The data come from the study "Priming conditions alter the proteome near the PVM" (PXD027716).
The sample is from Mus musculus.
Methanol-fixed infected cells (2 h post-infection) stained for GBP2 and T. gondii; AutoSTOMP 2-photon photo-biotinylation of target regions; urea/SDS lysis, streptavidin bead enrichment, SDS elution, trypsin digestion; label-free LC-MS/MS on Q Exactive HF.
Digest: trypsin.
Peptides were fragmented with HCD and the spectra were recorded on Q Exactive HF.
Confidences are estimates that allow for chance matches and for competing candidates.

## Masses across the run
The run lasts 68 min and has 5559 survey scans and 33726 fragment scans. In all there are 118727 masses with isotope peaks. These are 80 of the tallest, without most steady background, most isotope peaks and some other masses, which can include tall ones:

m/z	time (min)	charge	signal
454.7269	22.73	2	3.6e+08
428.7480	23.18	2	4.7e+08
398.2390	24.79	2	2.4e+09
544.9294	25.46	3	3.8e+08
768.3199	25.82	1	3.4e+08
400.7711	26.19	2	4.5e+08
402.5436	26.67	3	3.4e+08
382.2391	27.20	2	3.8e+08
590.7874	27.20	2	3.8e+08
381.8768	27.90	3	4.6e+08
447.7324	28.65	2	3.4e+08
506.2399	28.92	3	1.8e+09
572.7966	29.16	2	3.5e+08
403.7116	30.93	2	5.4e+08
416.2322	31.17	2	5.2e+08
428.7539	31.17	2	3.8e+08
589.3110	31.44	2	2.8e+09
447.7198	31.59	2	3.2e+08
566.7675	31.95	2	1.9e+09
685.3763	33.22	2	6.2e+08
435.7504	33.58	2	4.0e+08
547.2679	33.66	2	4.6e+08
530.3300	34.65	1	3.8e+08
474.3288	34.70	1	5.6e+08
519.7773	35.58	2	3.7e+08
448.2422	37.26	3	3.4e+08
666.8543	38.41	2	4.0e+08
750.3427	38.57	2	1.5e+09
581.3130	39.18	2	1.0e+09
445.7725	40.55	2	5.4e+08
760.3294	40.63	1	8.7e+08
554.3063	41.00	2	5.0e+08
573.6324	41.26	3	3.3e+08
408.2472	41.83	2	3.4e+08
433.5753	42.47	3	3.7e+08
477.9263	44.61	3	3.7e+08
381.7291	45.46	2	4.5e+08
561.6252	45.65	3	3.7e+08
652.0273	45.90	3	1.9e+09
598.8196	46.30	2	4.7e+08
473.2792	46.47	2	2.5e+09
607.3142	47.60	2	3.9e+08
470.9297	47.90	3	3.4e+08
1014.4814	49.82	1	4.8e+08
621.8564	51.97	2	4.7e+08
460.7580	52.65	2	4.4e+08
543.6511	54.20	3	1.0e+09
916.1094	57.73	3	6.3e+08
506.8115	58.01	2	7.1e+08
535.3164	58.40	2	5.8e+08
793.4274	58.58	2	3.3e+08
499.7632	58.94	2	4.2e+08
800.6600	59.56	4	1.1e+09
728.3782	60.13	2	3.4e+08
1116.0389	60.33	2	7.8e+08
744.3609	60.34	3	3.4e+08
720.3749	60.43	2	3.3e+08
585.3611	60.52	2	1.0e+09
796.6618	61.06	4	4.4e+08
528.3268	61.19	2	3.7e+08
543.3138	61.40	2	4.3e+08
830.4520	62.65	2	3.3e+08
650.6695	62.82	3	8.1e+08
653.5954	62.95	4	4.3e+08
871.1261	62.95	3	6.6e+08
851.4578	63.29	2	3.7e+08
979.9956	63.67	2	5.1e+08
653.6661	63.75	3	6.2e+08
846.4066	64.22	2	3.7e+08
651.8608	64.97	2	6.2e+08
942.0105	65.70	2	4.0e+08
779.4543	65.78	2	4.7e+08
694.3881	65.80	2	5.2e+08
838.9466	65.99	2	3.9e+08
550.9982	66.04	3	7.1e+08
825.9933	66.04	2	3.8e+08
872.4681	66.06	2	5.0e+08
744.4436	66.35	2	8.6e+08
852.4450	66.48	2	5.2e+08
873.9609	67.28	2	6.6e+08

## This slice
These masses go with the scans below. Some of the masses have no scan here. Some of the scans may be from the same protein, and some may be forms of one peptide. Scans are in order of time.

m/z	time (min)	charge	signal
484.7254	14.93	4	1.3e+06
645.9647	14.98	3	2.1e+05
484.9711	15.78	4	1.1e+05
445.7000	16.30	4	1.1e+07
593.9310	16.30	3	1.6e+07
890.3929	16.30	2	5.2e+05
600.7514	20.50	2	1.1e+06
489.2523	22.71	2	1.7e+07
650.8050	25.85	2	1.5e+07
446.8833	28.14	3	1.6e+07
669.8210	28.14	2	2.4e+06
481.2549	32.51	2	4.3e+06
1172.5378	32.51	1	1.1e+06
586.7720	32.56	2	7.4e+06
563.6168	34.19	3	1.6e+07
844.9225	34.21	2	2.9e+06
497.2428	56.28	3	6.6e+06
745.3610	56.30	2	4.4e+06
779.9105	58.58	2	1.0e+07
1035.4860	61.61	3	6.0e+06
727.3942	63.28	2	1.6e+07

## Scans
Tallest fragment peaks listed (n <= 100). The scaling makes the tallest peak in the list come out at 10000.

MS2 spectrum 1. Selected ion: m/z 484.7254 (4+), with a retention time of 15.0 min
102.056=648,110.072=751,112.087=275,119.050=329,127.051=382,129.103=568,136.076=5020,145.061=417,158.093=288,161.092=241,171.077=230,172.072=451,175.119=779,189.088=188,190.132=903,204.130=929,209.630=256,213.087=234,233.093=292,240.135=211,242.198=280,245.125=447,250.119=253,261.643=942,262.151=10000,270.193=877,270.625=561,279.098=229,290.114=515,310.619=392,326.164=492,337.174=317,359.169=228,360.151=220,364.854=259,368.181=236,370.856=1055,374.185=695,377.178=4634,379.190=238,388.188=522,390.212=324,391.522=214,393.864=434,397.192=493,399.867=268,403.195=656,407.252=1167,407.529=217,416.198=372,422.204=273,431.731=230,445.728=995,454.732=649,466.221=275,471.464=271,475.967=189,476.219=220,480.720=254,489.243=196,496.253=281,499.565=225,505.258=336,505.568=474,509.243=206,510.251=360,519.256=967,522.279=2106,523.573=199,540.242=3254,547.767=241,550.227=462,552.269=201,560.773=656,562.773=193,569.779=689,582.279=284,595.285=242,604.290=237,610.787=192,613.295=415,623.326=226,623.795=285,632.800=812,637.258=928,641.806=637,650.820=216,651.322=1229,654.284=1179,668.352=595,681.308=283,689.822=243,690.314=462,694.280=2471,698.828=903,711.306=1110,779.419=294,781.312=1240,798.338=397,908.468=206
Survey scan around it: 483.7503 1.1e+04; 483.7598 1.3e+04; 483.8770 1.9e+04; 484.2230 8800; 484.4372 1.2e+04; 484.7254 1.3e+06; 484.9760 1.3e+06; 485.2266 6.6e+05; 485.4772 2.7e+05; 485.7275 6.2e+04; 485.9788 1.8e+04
Proposed peptide: RLHDEKEETSGNYDSR (prob. 0.99)
From: Protein diaphanous homolog 1 (Diaph1, O08808)
Peak assignments: E immonium 102.056, H immonium 110.072, R-NH3 immonium 112.087, internal-SG-H2O 127.051, Y immonium 136.076, internal-SG 145.061, y1-NH3 158.093, internal-TS-CO 161.092, internal-TS-H2O 171.077, internal-GN 172.072, y1 175.119, internal-TS 189.088, b3²⁺ 204.130, a2 242.198, y2-NH3 245.125, b4²⁺ 261.643, y2 262.151, b2 270.193, y4²⁺ 270.625, internal-YD 279.098, b5²⁺ 326.164, y3-H2O 359.169, y3-NH3 360.151, y3 377.178, b6²⁺ 390.212, b3 407.252, b7-H2O²⁺ 445.728, b7²⁺ 454.732, b12³⁺ 466.221, b4-NH3 505.258, b8-H2O²⁺ 510.251, b8²⁺ 519.256, b4 522.279, y4 540.242, b9-H2O²⁺ 560.773, b9²⁺ 569.779, b10-H2O²⁺ 604.290, b10²⁺ 613.295, a5 623.326, b11-H2O²⁺ 632.800, y5-NH3 637.258, b11²⁺ 641.806, b5 651.322, y5 654.284, b12-H2O²⁺ 689.822, b12-NH3²⁺ 690.314, y6-NH3 694.280, b12²⁺ 698.828, y6 711.306, b6 779.419, y7-NH3 781.312, y7 798.338, b7 908.468

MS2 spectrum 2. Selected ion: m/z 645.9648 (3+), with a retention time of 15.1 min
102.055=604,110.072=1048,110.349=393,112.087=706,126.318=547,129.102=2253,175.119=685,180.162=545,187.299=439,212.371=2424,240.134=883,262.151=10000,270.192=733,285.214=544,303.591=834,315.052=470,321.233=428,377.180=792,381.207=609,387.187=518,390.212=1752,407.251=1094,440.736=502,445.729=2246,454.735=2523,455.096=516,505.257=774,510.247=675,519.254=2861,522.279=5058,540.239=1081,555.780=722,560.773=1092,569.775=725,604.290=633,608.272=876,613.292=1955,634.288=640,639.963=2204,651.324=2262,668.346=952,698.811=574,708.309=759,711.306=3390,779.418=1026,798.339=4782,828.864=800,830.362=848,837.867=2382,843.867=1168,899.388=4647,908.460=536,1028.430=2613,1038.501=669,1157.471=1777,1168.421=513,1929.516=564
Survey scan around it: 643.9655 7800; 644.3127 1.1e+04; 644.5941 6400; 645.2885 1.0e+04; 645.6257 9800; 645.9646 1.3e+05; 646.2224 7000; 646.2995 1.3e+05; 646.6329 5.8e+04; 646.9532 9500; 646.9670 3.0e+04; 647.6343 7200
Same neutral mass as scan 1, at another charge and at about the same time. The peaks in common include scan 1's b9²⁺, b10²⁺, y1, y2, y3, y4, y6 and y7.
Proposed peptide: RLHDEKEETSGNYDSR (prob. 0.99)
From: Protein diaphanous homolog 1 (Diaph1, O08808)
Peak assignments: E immonium 102.055, H immonium 110.072, R-NH3 immonium 112.087, y1 175.119, y2 262.151, b2 270.192, y3 377.180, b6-H2O²⁺ 381.207, internal-EKE 387.187, b6²⁺ 390.212, b3 407.251, b7-H2O²⁺ 445.729, b7²⁺ 454.735, b4-NH3 505.257, b8-H2O²⁺ 510.247, b8²⁺ 519.254, b4 522.279, y4 540.239, b9-H2O²⁺ 560.773, b9²⁺ 569.775, b10-H2O²⁺ 604.290, b10²⁺ 613.292, p-H2O³⁺ 639.963, b5 651.324, y12-H2O²⁺ 698.811, y6 711.306, b6 779.418, y7 798.339, b14-H2O²⁺ 828.864, b14²⁺ 837.867, y8 899.388, b7 908.460, y9 1028.430, y10 1157.471

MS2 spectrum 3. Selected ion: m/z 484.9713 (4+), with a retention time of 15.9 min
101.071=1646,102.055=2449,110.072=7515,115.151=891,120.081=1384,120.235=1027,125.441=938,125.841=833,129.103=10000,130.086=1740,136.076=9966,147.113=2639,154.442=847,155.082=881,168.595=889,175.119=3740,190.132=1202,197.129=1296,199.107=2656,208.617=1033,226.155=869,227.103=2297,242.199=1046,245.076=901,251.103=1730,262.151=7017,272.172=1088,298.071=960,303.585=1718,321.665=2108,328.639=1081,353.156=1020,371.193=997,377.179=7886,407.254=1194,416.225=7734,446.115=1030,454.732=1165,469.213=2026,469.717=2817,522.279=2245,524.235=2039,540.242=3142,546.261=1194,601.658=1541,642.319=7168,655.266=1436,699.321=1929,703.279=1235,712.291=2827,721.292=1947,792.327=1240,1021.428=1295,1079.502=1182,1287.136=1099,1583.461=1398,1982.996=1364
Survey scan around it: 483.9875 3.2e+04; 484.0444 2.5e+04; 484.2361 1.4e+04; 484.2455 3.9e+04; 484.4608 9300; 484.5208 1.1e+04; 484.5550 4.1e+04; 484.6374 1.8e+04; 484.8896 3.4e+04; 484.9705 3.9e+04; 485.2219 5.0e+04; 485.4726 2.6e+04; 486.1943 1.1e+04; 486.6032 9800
Relative to scan 2, the neutral mass is about 0.98 Da heavier. The peaks in common include that scan's b3, b4, b7²⁺, y1, y2, y3 and y4. Shifted by that mass: scan 2's y6 to 712.291.
Proposed peptide: RLHDEKEETSGN[Deamidated]YDSR (prob. 0.99)
From: Protein diaphanous homolog 1 (Diaph1, O08808)
Peak assignments: E immonium 102.055, H immonium 110.072, Y immonium 136.076, y1 175.119, a2 242.199, y2 262.151, y3 377.179, b3 407.254, b7²⁺ 454.732, b4 522.279, y4 540.242, y5 655.266, b12²⁺ 699.321, y6 712.291

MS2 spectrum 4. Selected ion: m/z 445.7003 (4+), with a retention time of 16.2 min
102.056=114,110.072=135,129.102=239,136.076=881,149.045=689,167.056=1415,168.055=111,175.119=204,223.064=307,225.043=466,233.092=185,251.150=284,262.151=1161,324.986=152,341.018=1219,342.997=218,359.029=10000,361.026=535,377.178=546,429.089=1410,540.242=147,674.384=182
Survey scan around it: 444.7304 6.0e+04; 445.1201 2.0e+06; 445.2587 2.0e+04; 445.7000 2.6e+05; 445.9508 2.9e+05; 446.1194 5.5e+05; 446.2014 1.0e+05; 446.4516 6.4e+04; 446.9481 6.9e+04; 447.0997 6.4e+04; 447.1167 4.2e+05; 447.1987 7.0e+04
Against scan 1, this peptide measures about 156.10 Da lighter. The peaks in common include that scan's y1, y2, y3 and y4. Moved by the same mass: that scan's b3 to 251.150 (b2 here).
Proposed peptide: LHDEKEETSGNYDSR (prob. 0.90)
From: Protein diaphanous homolog 1 (Diaph1, O08808)
Peak assignments: E immonium 102.056, H immonium 110.072, Y immonium 136.076, y1 175.119, b2 251.150, y2 262.151, y3 377.178, y4 540.242

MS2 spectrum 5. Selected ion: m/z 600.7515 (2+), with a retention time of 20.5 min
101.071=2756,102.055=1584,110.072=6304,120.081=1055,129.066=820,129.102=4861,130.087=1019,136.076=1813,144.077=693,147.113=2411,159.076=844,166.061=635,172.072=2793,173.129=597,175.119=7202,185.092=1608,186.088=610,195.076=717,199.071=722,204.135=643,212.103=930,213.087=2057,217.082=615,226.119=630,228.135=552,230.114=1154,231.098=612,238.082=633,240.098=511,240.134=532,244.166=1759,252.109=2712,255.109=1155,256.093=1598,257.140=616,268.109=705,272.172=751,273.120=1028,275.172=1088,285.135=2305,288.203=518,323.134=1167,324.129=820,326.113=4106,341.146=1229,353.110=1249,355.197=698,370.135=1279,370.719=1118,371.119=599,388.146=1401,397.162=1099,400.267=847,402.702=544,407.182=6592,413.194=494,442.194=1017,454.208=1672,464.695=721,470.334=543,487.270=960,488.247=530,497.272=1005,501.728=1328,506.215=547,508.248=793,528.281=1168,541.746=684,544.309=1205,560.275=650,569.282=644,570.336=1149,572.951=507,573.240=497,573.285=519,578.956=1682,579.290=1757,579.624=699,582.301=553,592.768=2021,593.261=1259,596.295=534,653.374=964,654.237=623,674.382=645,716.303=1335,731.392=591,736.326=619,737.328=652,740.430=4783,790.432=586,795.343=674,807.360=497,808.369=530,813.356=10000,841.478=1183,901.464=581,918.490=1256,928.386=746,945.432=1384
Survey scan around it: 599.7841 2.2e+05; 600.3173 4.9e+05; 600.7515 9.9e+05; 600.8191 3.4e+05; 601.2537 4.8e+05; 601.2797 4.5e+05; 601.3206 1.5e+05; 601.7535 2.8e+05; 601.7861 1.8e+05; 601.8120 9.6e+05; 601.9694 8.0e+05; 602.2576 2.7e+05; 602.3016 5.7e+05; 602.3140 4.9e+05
Proposed peptide: NGTDPDFKC[Trioxidation]R (prob. 0.90)
From: Protein diaphanous homolog 1 (Diaph1, O08808)
Peak assignments: F immonium 120.081, a2 144.077, b2 172.072, y1 175.119, b3-H2O 255.109, b3-NH3 256.093, b3 273.120, y2 326.113, b4-H2O 370.135, b4-NH3 371.119, b4 388.146, y6²⁺ 407.182, y3 454.208, y7²⁺ 464.695, internal-PDFK 488.247, y8-H2O²⁺ 506.215, y5 716.303, y6-H2O 795.343, y6 813.356, y7 928.386

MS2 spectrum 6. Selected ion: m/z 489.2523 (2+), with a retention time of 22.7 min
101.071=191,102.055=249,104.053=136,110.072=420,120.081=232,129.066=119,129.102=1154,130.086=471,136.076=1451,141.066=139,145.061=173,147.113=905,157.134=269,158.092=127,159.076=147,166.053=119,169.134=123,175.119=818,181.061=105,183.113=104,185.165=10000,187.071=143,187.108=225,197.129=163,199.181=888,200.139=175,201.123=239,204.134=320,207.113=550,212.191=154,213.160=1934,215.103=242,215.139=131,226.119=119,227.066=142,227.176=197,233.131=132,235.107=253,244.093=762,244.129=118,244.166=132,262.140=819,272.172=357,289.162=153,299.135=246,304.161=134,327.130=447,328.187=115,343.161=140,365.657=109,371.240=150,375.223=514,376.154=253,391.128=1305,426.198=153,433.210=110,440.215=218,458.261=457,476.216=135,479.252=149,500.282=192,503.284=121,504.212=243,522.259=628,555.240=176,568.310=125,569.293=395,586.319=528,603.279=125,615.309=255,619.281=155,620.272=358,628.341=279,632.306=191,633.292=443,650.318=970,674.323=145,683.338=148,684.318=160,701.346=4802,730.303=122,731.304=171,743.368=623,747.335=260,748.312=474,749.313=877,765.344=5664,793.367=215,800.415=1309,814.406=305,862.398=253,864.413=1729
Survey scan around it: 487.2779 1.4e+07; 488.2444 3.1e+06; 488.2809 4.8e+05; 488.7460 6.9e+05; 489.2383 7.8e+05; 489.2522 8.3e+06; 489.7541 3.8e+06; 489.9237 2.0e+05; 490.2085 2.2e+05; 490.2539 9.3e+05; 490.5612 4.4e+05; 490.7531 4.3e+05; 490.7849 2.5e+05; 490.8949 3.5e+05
Proposed peptide: LVDQM[Oxidation]IDK (prob. 0.99)
From: Protein diaphanous homolog 1 (Diaph1, O08808)
Peak assignments: Q immonium 101.071, M immonium 104.053, y1-H2O 129.102, y1-NH3 130.086, y1 147.113, a2 185.165, internal-VD-CO 187.108, b2 213.160, internal-VD 215.103, internal-DQ 244.093, y2-H2O 244.129, y2 262.140, b3 328.187, internal-VDQ 343.161, y3 375.223, internal-M[Oxidation]ID 376.154, internal-DQM[Oxidation] 391.128, y4-CH4SO 458.261, internal-DQM[Oxidation]I 504.212, y4 522.259, y5-CH4SO 586.319, b5 603.279, y5-H2O 632.306, y5-NH3 633.292, y5 650.318, y6-CH4SO 701.346, y6-H2O 747.335, y6-NH3 748.312, y6 765.344, y7-CH4SO 800.415, y7 864.413

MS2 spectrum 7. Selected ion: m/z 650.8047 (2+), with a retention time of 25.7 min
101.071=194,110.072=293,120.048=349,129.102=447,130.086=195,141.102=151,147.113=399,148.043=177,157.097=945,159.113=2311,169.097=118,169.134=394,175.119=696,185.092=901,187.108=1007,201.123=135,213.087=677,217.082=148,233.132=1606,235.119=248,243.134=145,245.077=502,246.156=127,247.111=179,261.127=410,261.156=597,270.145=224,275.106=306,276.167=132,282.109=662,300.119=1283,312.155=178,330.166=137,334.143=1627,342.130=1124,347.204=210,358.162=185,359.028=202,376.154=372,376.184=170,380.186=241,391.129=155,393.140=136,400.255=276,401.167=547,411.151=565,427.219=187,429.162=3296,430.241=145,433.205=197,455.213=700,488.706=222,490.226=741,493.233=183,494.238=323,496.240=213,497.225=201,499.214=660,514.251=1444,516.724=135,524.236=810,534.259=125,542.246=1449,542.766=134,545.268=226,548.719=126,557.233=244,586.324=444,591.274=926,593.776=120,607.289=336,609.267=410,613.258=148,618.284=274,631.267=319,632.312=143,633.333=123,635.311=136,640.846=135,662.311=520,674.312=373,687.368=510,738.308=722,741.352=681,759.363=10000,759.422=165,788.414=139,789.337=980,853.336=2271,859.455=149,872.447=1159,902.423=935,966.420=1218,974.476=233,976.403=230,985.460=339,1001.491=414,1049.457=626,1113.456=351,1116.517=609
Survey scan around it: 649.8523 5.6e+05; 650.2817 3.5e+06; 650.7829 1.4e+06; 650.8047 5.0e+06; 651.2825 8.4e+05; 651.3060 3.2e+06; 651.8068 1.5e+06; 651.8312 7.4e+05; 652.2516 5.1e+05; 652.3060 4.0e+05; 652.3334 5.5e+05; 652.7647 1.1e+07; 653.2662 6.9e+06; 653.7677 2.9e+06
Proposed peptide: SPDELPATGGDGGK (prob. 0.99)
From: Protein diaphanous homolog 1 (Diaph1, O08808)
Peak assignments: y1-H2O 129.102, y1-NH3 130.086, internal-PA-CO 141.102, y1 147.113, a2 157.097, internal-PA 169.097, b2 185.092, y2-NH3 187.108, internal-PD 213.087, internal-DE-CO 217.082, internal-EL 243.134, internal-DE 245.077, y3 261.156, internal-PAT 270.145, b3-H2O 282.109, b3 300.119, internal-PDE 342.130, internal-DEL 358.162, y4 376.184, y9²⁺ 380.186, a4 401.167, b4-H2O 411.151, b4 429.162, y5 433.205, internal-PDEL 455.213, y6 490.226, internal-PATGGD 499.214, a5 514.251, b5-H2O 524.236, b5 542.246, y7 591.274, y13²⁺ 607.289, y8 662.311, y9-H2O 741.352, y9 759.363, y10 872.447, y11 1001.491, y12 1116.517
Probably mixed in: SVM[Oxidation]IDEDM[Oxidation]TAR (2+), giving y1 175.119, y2 246.156, b3 334.143, y3 347.204, y4 494.238, y5 609.267, y6 738.308, y7 853.336, y8 966.420, y9 1113.456

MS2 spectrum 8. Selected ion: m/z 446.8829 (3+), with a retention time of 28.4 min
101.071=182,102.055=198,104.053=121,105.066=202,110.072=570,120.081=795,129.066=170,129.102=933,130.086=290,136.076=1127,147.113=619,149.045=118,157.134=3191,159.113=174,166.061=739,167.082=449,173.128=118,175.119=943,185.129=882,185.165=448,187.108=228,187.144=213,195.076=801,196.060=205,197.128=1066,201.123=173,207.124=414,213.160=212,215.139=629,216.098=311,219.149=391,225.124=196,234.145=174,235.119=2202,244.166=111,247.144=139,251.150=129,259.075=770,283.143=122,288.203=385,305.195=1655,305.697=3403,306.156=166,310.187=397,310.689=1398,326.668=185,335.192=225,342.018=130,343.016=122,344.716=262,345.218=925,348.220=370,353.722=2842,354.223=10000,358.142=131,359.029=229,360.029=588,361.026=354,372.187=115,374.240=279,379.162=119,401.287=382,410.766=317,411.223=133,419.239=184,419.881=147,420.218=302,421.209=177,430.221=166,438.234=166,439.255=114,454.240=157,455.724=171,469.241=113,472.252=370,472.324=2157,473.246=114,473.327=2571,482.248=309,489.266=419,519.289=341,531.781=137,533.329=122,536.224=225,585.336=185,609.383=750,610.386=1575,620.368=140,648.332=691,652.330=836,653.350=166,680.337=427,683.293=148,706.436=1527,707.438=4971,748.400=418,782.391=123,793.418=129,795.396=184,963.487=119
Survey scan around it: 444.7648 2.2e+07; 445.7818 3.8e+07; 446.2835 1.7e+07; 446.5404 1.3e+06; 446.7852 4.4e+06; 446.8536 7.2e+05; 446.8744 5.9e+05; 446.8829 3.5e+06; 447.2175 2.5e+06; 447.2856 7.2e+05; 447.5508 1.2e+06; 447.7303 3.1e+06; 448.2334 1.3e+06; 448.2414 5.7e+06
Proposed peptide: EM[Oxidation]VSQYLHTSK (prob. 0.90)
From: Protein diaphanous homolog 1 (Diaph1, O08808)
Peak assignments: Q immonium 101.071, a1 102.055, M immonium 104.053, H immonium 110.072, y1-H2O 129.102, y1-NH3 130.086, Y immonium 136.076, y1 147.113, y2 234.145, b2-H2O 259.075, y3 335.192, b3-H2O 358.142, y7-NH3²⁺ 430.221, y4-H2O 454.240, y4 472.252, y8-H2O²⁺ 473.246, y8²⁺ 482.248, y9²⁺ 531.781, y5 585.336, y6 748.400, y8 963.487

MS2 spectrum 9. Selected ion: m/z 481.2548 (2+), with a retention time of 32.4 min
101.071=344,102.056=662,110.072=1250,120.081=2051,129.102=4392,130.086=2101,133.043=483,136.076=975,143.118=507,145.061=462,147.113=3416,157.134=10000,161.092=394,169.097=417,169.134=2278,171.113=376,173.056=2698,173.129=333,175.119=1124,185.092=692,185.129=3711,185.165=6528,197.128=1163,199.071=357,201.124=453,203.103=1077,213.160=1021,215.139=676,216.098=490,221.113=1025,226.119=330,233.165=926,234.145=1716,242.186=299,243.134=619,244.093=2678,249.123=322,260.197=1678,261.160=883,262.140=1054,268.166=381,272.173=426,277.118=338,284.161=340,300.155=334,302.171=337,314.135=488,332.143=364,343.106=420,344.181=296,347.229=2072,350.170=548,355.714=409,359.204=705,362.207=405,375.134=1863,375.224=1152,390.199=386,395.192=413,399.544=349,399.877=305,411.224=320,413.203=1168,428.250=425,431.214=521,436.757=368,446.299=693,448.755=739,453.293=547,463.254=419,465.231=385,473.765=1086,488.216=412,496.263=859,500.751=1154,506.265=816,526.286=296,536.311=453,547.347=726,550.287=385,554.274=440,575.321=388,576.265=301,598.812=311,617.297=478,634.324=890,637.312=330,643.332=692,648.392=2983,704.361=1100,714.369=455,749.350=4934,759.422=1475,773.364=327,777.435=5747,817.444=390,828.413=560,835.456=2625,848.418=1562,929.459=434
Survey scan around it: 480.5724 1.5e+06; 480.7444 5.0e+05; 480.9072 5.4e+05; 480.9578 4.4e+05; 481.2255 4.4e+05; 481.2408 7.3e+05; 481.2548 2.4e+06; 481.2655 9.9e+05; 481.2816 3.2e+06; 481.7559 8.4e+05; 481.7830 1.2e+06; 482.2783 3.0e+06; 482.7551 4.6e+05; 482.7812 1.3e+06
Compared with scan 6, this peptide measures about 16.00 Da lighter. Shared peaks include scan 6's b2, y1, y2 and y3. Shifted by that mass: scan 6's y4 to 506.265, y5 to 634.324, y6 to 749.350, y7 to 848.418.
Proposed peptide: LVDQMIDK (prob. 0.99)
From: Protein diaphanous homolog 1 (Diaph1, O08808)
Peak assignments: Q immonium 101.071, y1-H2O 129.102, y1-NH3 130.086, y1 147.113, a2 185.165, b2 213.160, y2 262.140, internal-DQM 375.134, y3 375.224, internal-DQMI 488.216, y4 506.265, y5-NH3 617.297, y5 634.324, y6 749.350, y7 848.418
Probably mixed in: ALETTVLSK (2+), giving b2 185.129, y2 234.145, y3 347.229, y4 446.299, y5 547.347, y6 648.392, y7 777.435

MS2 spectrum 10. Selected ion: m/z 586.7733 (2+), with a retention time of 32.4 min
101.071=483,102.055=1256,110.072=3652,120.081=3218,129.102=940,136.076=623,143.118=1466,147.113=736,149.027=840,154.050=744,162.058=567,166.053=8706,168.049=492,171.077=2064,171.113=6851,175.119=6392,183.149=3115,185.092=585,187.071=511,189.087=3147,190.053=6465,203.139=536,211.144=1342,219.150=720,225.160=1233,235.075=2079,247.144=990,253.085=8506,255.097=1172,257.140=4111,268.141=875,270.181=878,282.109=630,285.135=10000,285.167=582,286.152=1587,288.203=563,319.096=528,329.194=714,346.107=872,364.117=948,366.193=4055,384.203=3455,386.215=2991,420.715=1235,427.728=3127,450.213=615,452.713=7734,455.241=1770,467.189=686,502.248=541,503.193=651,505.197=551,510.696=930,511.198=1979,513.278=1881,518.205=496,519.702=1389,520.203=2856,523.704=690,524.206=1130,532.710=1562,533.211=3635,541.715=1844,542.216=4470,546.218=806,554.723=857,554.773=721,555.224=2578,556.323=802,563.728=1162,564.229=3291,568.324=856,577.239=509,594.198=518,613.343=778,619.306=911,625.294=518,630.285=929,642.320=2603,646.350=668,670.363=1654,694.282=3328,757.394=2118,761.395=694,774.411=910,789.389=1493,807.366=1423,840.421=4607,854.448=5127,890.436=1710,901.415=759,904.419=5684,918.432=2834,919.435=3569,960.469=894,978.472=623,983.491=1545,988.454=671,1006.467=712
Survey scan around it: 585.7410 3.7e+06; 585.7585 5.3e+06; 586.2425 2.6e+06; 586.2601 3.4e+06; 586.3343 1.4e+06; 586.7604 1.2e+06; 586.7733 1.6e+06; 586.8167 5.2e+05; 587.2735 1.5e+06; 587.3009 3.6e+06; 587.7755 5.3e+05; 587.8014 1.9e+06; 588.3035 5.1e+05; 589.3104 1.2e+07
Proposed peptide: [Acetyl]-M[Oxidation]EPSGGGLGPGR (prob. 0.99)
From: Protein diaphanous homolog 1 (Diaph1, O08808)
Peak assignments: E immonium 102.055, a1 162.058, y1 175.119, b1 190.053, b2-CH4SO 255.097, b2 319.096, y3 329.194, y4 386.215, y10²⁺ 427.728, p-CH4SO²⁺ 554.773, y6 556.323, y7 613.343, y8 670.363, y9 757.394, y10 854.448, y11 983.491
Probably mixed in: QRIDEFESM[Oxidation] (2+), giving y1 166.053, y2 253.085, b2 285.167, b4 513.278, b5 642.320, b6 789.389, b7 918.432

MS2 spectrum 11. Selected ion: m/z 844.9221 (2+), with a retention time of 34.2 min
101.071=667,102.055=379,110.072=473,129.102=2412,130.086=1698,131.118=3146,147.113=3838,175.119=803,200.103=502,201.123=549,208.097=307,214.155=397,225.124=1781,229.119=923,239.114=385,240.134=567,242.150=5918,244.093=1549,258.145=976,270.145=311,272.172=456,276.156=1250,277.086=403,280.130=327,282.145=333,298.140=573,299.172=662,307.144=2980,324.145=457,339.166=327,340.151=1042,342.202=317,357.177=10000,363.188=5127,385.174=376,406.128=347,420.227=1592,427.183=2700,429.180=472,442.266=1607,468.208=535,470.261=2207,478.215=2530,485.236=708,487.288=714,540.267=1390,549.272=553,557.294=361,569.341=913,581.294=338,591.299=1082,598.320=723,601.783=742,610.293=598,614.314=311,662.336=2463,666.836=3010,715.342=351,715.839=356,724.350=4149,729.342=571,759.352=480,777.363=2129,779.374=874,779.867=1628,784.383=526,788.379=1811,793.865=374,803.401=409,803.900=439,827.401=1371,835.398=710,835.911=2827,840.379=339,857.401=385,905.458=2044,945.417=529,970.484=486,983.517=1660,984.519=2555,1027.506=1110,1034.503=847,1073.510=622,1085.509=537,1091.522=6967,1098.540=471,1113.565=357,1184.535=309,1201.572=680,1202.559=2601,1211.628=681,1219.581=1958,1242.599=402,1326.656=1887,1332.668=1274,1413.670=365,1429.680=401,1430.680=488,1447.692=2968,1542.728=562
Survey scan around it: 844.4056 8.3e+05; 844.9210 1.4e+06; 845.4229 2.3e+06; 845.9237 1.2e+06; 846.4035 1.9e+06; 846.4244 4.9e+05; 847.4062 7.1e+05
Proposed peptide: LQDLQGEKDALDSEK (prob. 0.99)
From: Protein diaphanous homolog 1 (Diaph1, O08808)
Peak assignments: Q immonium 101.071, E immonium 102.055, y1-H2O 129.102, y1-NH3 130.086, y1 147.113, internal-DL-CO 201.123, a2 214.155, b2-NH3 225.124, internal-DL 229.119, b2 242.150, internal-QD 244.093, y2-H2O 258.145, y2 276.156, internal-LQG 299.172, b3-H2O 339.166, b3-NH3 340.151, b3 357.177, y3 363.188, a4 442.266, b4 470.261, y4 478.215, internal-QDLQ 485.236, b5-NH3 581.294, y5 591.299, b5 598.320, y11-NH3²⁺ 601.783, y11²⁺ 610.293, y6 662.336, y12²⁺ 666.836, y13-H2O²⁺ 715.342, y13-NH3²⁺ 715.839, y13²⁺ 724.350, y7-H2O 759.352, y7 777.363, y14-H2O²⁺ 779.374, y14-NH3²⁺ 779.867, b7 784.383, y14²⁺ 788.379, p-H2O²⁺ 835.911, y8 905.458, b9 1027.506, y9 1034.503, y10-H2O 1073.510, y10 1091.522, b10 1098.540, y11-H2O 1201.572, y11-NH3 1202.559, b11 1211.628, y11 1219.581, b12 1326.656, y12 1332.668, y13-H2O 1429.680, y13-H2O M+1 1430.680, y13 1447.692, b14 1542.728

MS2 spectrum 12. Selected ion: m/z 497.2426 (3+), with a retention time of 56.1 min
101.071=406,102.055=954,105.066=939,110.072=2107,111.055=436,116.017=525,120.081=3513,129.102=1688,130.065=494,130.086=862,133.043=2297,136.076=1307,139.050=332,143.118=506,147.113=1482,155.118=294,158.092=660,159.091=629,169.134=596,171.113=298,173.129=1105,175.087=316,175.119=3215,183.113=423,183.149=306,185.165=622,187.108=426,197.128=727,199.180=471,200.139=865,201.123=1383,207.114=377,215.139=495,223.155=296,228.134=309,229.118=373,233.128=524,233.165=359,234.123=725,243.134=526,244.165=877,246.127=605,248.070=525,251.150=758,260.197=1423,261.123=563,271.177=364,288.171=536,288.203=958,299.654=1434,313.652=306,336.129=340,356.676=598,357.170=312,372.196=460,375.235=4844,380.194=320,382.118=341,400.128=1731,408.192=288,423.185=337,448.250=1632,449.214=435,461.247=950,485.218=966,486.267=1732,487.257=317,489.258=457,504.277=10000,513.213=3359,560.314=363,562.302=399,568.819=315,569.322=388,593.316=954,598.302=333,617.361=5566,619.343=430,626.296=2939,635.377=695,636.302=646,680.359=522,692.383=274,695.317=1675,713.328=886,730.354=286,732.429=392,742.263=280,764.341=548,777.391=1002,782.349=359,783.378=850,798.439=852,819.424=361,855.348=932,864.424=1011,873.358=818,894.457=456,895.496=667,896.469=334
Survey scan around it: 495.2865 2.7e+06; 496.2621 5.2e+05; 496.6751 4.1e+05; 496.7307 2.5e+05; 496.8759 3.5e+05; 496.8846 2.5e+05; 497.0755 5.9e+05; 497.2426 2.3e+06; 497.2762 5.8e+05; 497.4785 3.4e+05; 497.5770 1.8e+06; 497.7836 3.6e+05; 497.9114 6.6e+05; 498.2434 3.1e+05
Proposed peptide: DM[Oxidation]HLLSC[Carbamidomethyl]LESLR (prob. 0.99)
From: Protein diaphanous homolog 1 (Diaph1, O08808)
Peak assignments: E immonium 102.055, H immonium 110.072, C(cam) immonium 133.043, y1-NH3 158.092, internal-LS-CO 173.129, y1 175.119, internal-LS-H2O 183.113, internal-LS 201.123, internal-LE-CO 215.139, internal-HL-CO 223.155, internal-LE 243.134, internal-SC[Carbamidomethyl] 248.070, internal-HL 251.150, y2-NH3 271.177, y2 288.203, b5²⁺ 313.652, b3-CH4SO 336.129, b6²⁺ 357.170, y3 375.235, y6-H2O²⁺ 380.194, b3-H2O 382.118, b3 400.128, b4-CH4SO 449.214, a4 485.218, y4-H2O 486.267, y8²⁺ 489.258, y4 504.277, b4 513.213, b5-CH4SO 562.302, a5 598.302, y5 617.361, b5 626.296, b6-H2O 695.317, b6 713.328, y6 777.391, b7-H2O 855.348, y7 864.424, b7 873.358

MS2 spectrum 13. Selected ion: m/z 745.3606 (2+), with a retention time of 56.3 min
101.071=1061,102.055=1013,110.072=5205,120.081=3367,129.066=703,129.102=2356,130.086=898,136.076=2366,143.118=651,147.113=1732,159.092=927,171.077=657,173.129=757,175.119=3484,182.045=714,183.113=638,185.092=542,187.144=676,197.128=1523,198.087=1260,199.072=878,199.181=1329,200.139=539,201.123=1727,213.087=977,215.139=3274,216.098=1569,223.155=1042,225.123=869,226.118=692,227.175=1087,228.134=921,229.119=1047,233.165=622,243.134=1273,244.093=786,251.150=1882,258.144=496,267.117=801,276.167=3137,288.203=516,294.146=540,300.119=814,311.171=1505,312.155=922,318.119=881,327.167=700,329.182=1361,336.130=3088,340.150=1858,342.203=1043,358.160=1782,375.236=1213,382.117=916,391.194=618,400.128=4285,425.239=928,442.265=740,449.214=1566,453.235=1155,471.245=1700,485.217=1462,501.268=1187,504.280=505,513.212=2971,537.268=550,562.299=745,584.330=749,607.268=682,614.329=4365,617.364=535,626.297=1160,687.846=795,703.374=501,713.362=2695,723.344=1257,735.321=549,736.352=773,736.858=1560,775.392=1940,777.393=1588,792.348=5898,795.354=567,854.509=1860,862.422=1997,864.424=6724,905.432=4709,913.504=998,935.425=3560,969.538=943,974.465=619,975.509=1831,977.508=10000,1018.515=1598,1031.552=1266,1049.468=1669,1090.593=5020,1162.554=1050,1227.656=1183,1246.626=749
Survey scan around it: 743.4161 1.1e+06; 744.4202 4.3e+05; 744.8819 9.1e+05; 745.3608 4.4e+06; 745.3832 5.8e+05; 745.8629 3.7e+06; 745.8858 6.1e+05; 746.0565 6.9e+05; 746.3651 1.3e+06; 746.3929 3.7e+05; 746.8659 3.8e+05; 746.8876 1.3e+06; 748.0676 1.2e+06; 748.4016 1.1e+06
The same neutral mass as scan 12, in a different charge state and at about the same time. Shared peaks include scan 12's b5, y1, y2, y3, y4, y5, y6 and y7.
Proposed peptide: DM[Oxidation]HLLSC[Carbamidomethyl]LESLR (prob. 0.99)
From: Protein diaphanous homolog 1 (Diaph1, O08808)
Peak assignments: E immonium 102.055, H immonium 110.072, y1 175.119, b2-CH4SO 199.072, y2 288.203, b3-CH4SO 336.130, y3 375.236, b3-H2O 382.117, b3 400.128, b4-CH4SO 449.214, a4 485.217, y4 504.280, b4 513.212, b5-CH4SO 562.299, y10²⁺ 614.329, y5 617.364, b5 626.297, y11²⁺ 687.846, p-CH4SO²⁺ 713.362, p-H2O²⁺ 736.352, y6 777.393, y7 864.424, y8 977.508, y9 1090.593, y10 1227.656
Probably mixed in: QSIINPDWNFEK (2+), giving y1 147.113, b2 216.098, b3 329.182, b4 442.265, y4 537.268, y5 723.344, y7 935.425, y8 1049.468, y9 1162.554

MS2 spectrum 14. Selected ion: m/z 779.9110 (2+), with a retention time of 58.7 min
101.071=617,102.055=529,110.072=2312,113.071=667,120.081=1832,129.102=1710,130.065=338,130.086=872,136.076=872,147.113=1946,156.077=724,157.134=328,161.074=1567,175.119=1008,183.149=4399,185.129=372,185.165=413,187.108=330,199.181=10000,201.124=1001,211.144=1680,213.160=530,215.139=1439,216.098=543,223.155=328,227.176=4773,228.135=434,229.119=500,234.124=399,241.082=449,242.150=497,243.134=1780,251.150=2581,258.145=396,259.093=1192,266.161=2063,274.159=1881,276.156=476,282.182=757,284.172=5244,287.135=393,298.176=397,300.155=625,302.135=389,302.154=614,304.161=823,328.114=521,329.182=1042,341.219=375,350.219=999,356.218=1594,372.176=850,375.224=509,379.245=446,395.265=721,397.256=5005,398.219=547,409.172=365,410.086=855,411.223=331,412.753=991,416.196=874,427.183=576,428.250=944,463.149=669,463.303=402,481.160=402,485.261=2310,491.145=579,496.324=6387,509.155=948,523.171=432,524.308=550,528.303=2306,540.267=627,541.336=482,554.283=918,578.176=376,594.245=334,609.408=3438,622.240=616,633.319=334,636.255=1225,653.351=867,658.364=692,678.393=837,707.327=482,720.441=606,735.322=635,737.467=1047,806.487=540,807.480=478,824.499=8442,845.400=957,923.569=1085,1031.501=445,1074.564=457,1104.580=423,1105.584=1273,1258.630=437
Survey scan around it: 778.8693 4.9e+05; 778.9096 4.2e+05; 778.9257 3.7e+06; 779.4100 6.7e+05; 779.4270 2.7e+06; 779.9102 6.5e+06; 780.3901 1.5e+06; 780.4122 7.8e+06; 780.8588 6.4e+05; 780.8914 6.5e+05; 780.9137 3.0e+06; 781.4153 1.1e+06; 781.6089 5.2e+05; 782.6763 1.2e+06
Proposed peptide: LIEEC[Trioxidation]VSQIVLHK (prob. 0.90)
From: Protein diaphanous homolog 1 (Diaph1, O08808)
Peak assignments: Q immonium 101.071, E immonium 102.055, H immonium 110.072, y1-H2O 129.102, y1-NH3 130.086, y1 147.113, internal-IV-CO 185.165, internal-VS 187.108, a2 199.181, internal-IV 213.160, internal-IE-CO 215.139, internal-SQ 216.098, internal-LH-CO 223.155, b2 227.176, internal-EE-H2O 241.082, internal-QI 242.150, internal-IE 243.134, internal-LH 251.150, internal-EE 259.093, y2-H2O 266.161, y2 284.172, internal-SQI 329.182, internal-QIV 341.219, internal-VLH 350.219, b3 356.218, internal-IEE 372.176, y3-H2O 379.245, y3 397.256, internal-EEC[Trioxidation] 410.086, y7²⁺ 412.753, internal-VSQI 428.250, internal-IVLH 463.303, b4 485.261, y4 496.324, internal-EEC[Trioxidation]V 509.155, internal-IEEC[Trioxidation] 523.171, y5 609.408, b5 636.255, a6 707.327, y6-NH3 720.441, b6 735.322, y6 737.467, y7-H2O 806.487, y7-NH3 807.480, y7 824.499, y8 923.569, y9 1074.564, b11-NH3 1258.630

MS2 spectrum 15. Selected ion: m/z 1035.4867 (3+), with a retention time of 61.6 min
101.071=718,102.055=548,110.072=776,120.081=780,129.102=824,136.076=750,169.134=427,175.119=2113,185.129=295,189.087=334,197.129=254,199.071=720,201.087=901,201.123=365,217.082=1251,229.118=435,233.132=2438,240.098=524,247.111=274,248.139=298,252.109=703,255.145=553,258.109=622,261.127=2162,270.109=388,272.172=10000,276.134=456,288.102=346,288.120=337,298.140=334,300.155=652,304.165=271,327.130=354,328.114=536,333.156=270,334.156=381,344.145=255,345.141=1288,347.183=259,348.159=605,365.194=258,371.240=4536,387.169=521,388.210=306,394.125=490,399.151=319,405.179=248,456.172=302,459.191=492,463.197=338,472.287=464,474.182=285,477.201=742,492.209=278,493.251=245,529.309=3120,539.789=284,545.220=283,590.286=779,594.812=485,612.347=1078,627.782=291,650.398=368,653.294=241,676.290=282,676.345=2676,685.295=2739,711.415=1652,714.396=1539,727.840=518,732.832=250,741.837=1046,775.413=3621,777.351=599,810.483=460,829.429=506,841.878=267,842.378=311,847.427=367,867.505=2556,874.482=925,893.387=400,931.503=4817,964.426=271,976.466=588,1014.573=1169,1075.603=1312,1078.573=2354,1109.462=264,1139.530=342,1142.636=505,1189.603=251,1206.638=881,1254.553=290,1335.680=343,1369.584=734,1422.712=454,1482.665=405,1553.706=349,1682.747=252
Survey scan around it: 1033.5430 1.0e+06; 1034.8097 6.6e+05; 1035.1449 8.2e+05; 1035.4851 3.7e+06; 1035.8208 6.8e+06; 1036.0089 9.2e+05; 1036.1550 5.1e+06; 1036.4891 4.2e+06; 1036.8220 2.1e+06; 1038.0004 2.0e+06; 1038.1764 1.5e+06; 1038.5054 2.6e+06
Proposed peptide: M[Oxidation]LSELKEEYDDLAESEQFGVVM[Oxidation]GTVPR (prob. 0.99)
From: Protein diaphanous homolog 1 (Diaph1, O08808)
Peak assignments: Q immonium 101.071, E immonium 102.055, F immonium 120.081, Y immonium 136.076, y1 175.119, internal-LA 185.129, internal-SE-CO 189.087, b2-CH4SO 197.129, internal-SE-H2O 199.071, internal-AE 201.087, internal-LS 201.123, internal-SE 217.082, internal-DL 229.118, a2 233.132, internal-EQ-H2O 240.098, internal-VM[Oxidation] 247.111, internal-QF-CO 248.139, y2-NH3 255.145, internal-EQ 258.109, b2 261.127, internal-AES-H2O 270.109, y2 272.172, internal-QF 276.134, internal-AES 288.120, internal-DLA 300.155, internal-FGV 304.165, internal-SEQ-H2O 327.130, internal-QFG 333.156, internal-DDL 344.145, internal-SEQ 345.141, b3 348.159, y3 371.240, internal-EQF-H2O 387.169, y7²⁺ 388.210, internal-YDD 394.125, internal-EQF 405.179, b4-H2O 459.191, y4 472.287, internal-ESEQ 474.182, b4 477.201, internal-SEQF 492.209, y5 529.309, y10²⁺ 539.789, b5 590.286, y11-H2O²⁺ 594.812, y6-CH4SO 612.347, b10²⁺ 627.782, b11-H2O²⁺ 676.290, y6 676.345, b11²⁺ 685.295, y7-CH4SO 711.415, b12-H2O²⁺ 732.832, b12²⁺ 741.837, y7 775.413, b13²⁺ 777.351, y8-CH4SO 810.483, b14²⁺ 841.878, b14²⁺ M+1 842.378, b7 847.427, y9-CH4SO 867.505, y8 874.482, y9 931.503, b8 976.466, y10-CH4SO 1014.573, y10 1078.573, b9 1139.530, y11-CH4SO 1142.636, y11-NH3 1189.603, y11 1206.638, b10 1254.553, y12 1335.680, b11 1369.584, y13 1422.712, b12 1482.665, b13 1553.706, b14 1682.747

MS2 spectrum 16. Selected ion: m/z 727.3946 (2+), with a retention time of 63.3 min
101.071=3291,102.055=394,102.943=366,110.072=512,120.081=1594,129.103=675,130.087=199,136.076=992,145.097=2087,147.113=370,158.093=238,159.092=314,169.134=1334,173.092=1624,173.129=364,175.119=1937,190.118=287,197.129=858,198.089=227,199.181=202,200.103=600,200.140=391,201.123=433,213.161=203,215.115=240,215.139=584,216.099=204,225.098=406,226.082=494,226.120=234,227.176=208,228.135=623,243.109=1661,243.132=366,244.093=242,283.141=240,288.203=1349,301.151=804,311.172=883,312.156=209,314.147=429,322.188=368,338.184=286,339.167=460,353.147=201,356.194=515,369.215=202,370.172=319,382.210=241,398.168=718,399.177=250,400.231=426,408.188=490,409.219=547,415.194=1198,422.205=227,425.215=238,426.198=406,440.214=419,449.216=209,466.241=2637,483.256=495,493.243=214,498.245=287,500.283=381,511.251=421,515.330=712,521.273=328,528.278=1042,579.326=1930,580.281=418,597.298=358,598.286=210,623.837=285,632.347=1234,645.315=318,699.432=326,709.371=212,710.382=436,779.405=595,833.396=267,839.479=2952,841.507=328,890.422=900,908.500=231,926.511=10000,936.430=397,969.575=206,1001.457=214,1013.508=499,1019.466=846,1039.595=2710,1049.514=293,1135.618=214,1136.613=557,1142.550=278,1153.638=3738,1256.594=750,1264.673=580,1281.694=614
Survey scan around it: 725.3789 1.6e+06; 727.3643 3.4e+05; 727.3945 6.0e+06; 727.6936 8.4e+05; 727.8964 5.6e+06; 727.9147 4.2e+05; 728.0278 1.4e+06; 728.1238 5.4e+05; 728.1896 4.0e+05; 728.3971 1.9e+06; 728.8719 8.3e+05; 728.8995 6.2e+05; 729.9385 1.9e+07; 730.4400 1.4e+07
Proposed peptide: TAQNLSIFLGSFR (prob. 0.99)
From: Protein diaphanous homolog 1 (Diaph1, O08808)
Peak assignments: Q immonium 101.071, F immonium 120.081, a2 145.097, y1-NH3 158.093, b2 173.092, internal-LS-CO 173.129, y1 175.119, internal-AQ 200.103, internal-NL-CO 200.140, internal-LS 201.123, internal-QN-CO 215.115, internal-NL 228.135, internal-QN 243.109, b3-H2O 283.141, b3 301.151, internal-AQN 314.147, y2 322.188, internal-QNL 356.194, b4-NH3 398.168, y3 409.219, b4 415.194, y4-NH3 449.216, y4 466.241, a5 500.283, b5-NH3 511.251, b5 528.278, y5 579.326, b6-H2O 597.298, b6-NH3 598.286, y11-H2O²⁺ 632.347, y6-NH3 709.371, b7-H2O 710.382, y7 839.479, y8-H2O 908.500, y8 926.511, y9 1039.595, y10-H2O 1135.618, y10-NH3 1136.613, y10 1153.638, y11-NH3 1264.673, y11 1281.694

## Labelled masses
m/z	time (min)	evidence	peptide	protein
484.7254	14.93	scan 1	RLHDEKEETSGNYDSR	Diaph1
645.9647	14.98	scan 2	RLHDEKEETSGNYDSR	Diaph1
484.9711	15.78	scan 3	RLHDEKEETSGN[Deamidated]YDSR	Diaph1
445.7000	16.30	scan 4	LHDEKEETSGNYDSR	Diaph1
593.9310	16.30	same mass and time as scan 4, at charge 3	LHDEKEETSGNYDSR	Diaph1
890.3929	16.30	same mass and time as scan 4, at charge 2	LHDEKEETSGNYDSR	Diaph1
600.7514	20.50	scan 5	NGTDPDFKC[Trioxidation]R	Diaph1
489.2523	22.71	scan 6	LVDQM[Oxidation]IDK	Diaph1
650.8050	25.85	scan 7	SPDELPATGGDGGK	Diaph1
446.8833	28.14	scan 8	EM[Oxidation]VSQYLHTSK	Diaph1
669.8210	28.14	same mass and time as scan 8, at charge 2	EM[Oxidation]VSQYLHTSK	Diaph1
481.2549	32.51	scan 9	LVDQMIDK	Diaph1
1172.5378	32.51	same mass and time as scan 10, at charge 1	[Acetyl]-M[Oxidation]EPSGGGLGPGR	Diaph1
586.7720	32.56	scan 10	[Acetyl]-M[Oxidation]EPSGGGLGPGR	Diaph1
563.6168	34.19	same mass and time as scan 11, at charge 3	LQDLQGEKDALDSEK	Diaph1
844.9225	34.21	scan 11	LQDLQGEKDALDSEK	Diaph1
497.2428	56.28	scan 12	DM[Oxidation]HLLSC[Carbamidomethyl]LESLR	Diaph1
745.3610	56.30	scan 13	DM[Oxidation]HLLSC[Carbamidomethyl]LESLR	Diaph1
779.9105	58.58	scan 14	LIEEC[Trioxidation]VSQIVLHK	Diaph1
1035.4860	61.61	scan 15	M[Oxidation]LSELKEEYDDLAESEQFGVVM[Oxidation]GTVPR	Diaph1
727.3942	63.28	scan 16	TAQNLSIFLGSFR	Diaph1

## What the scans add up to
- Scans 1, 2, 3, 4, 5, 6, 7, 8, 9, 10, 11, 12, 13, 14, 15 and 16: 12 peptides of Protein diaphanous homolog 1 (Diaph1, O08808). These scans cover residues 1-12, 22-35, 114-124, 149-160, 188-203, 424-446, 455-462, 504-518, 839-851 and 889-915 of its 1255 residues.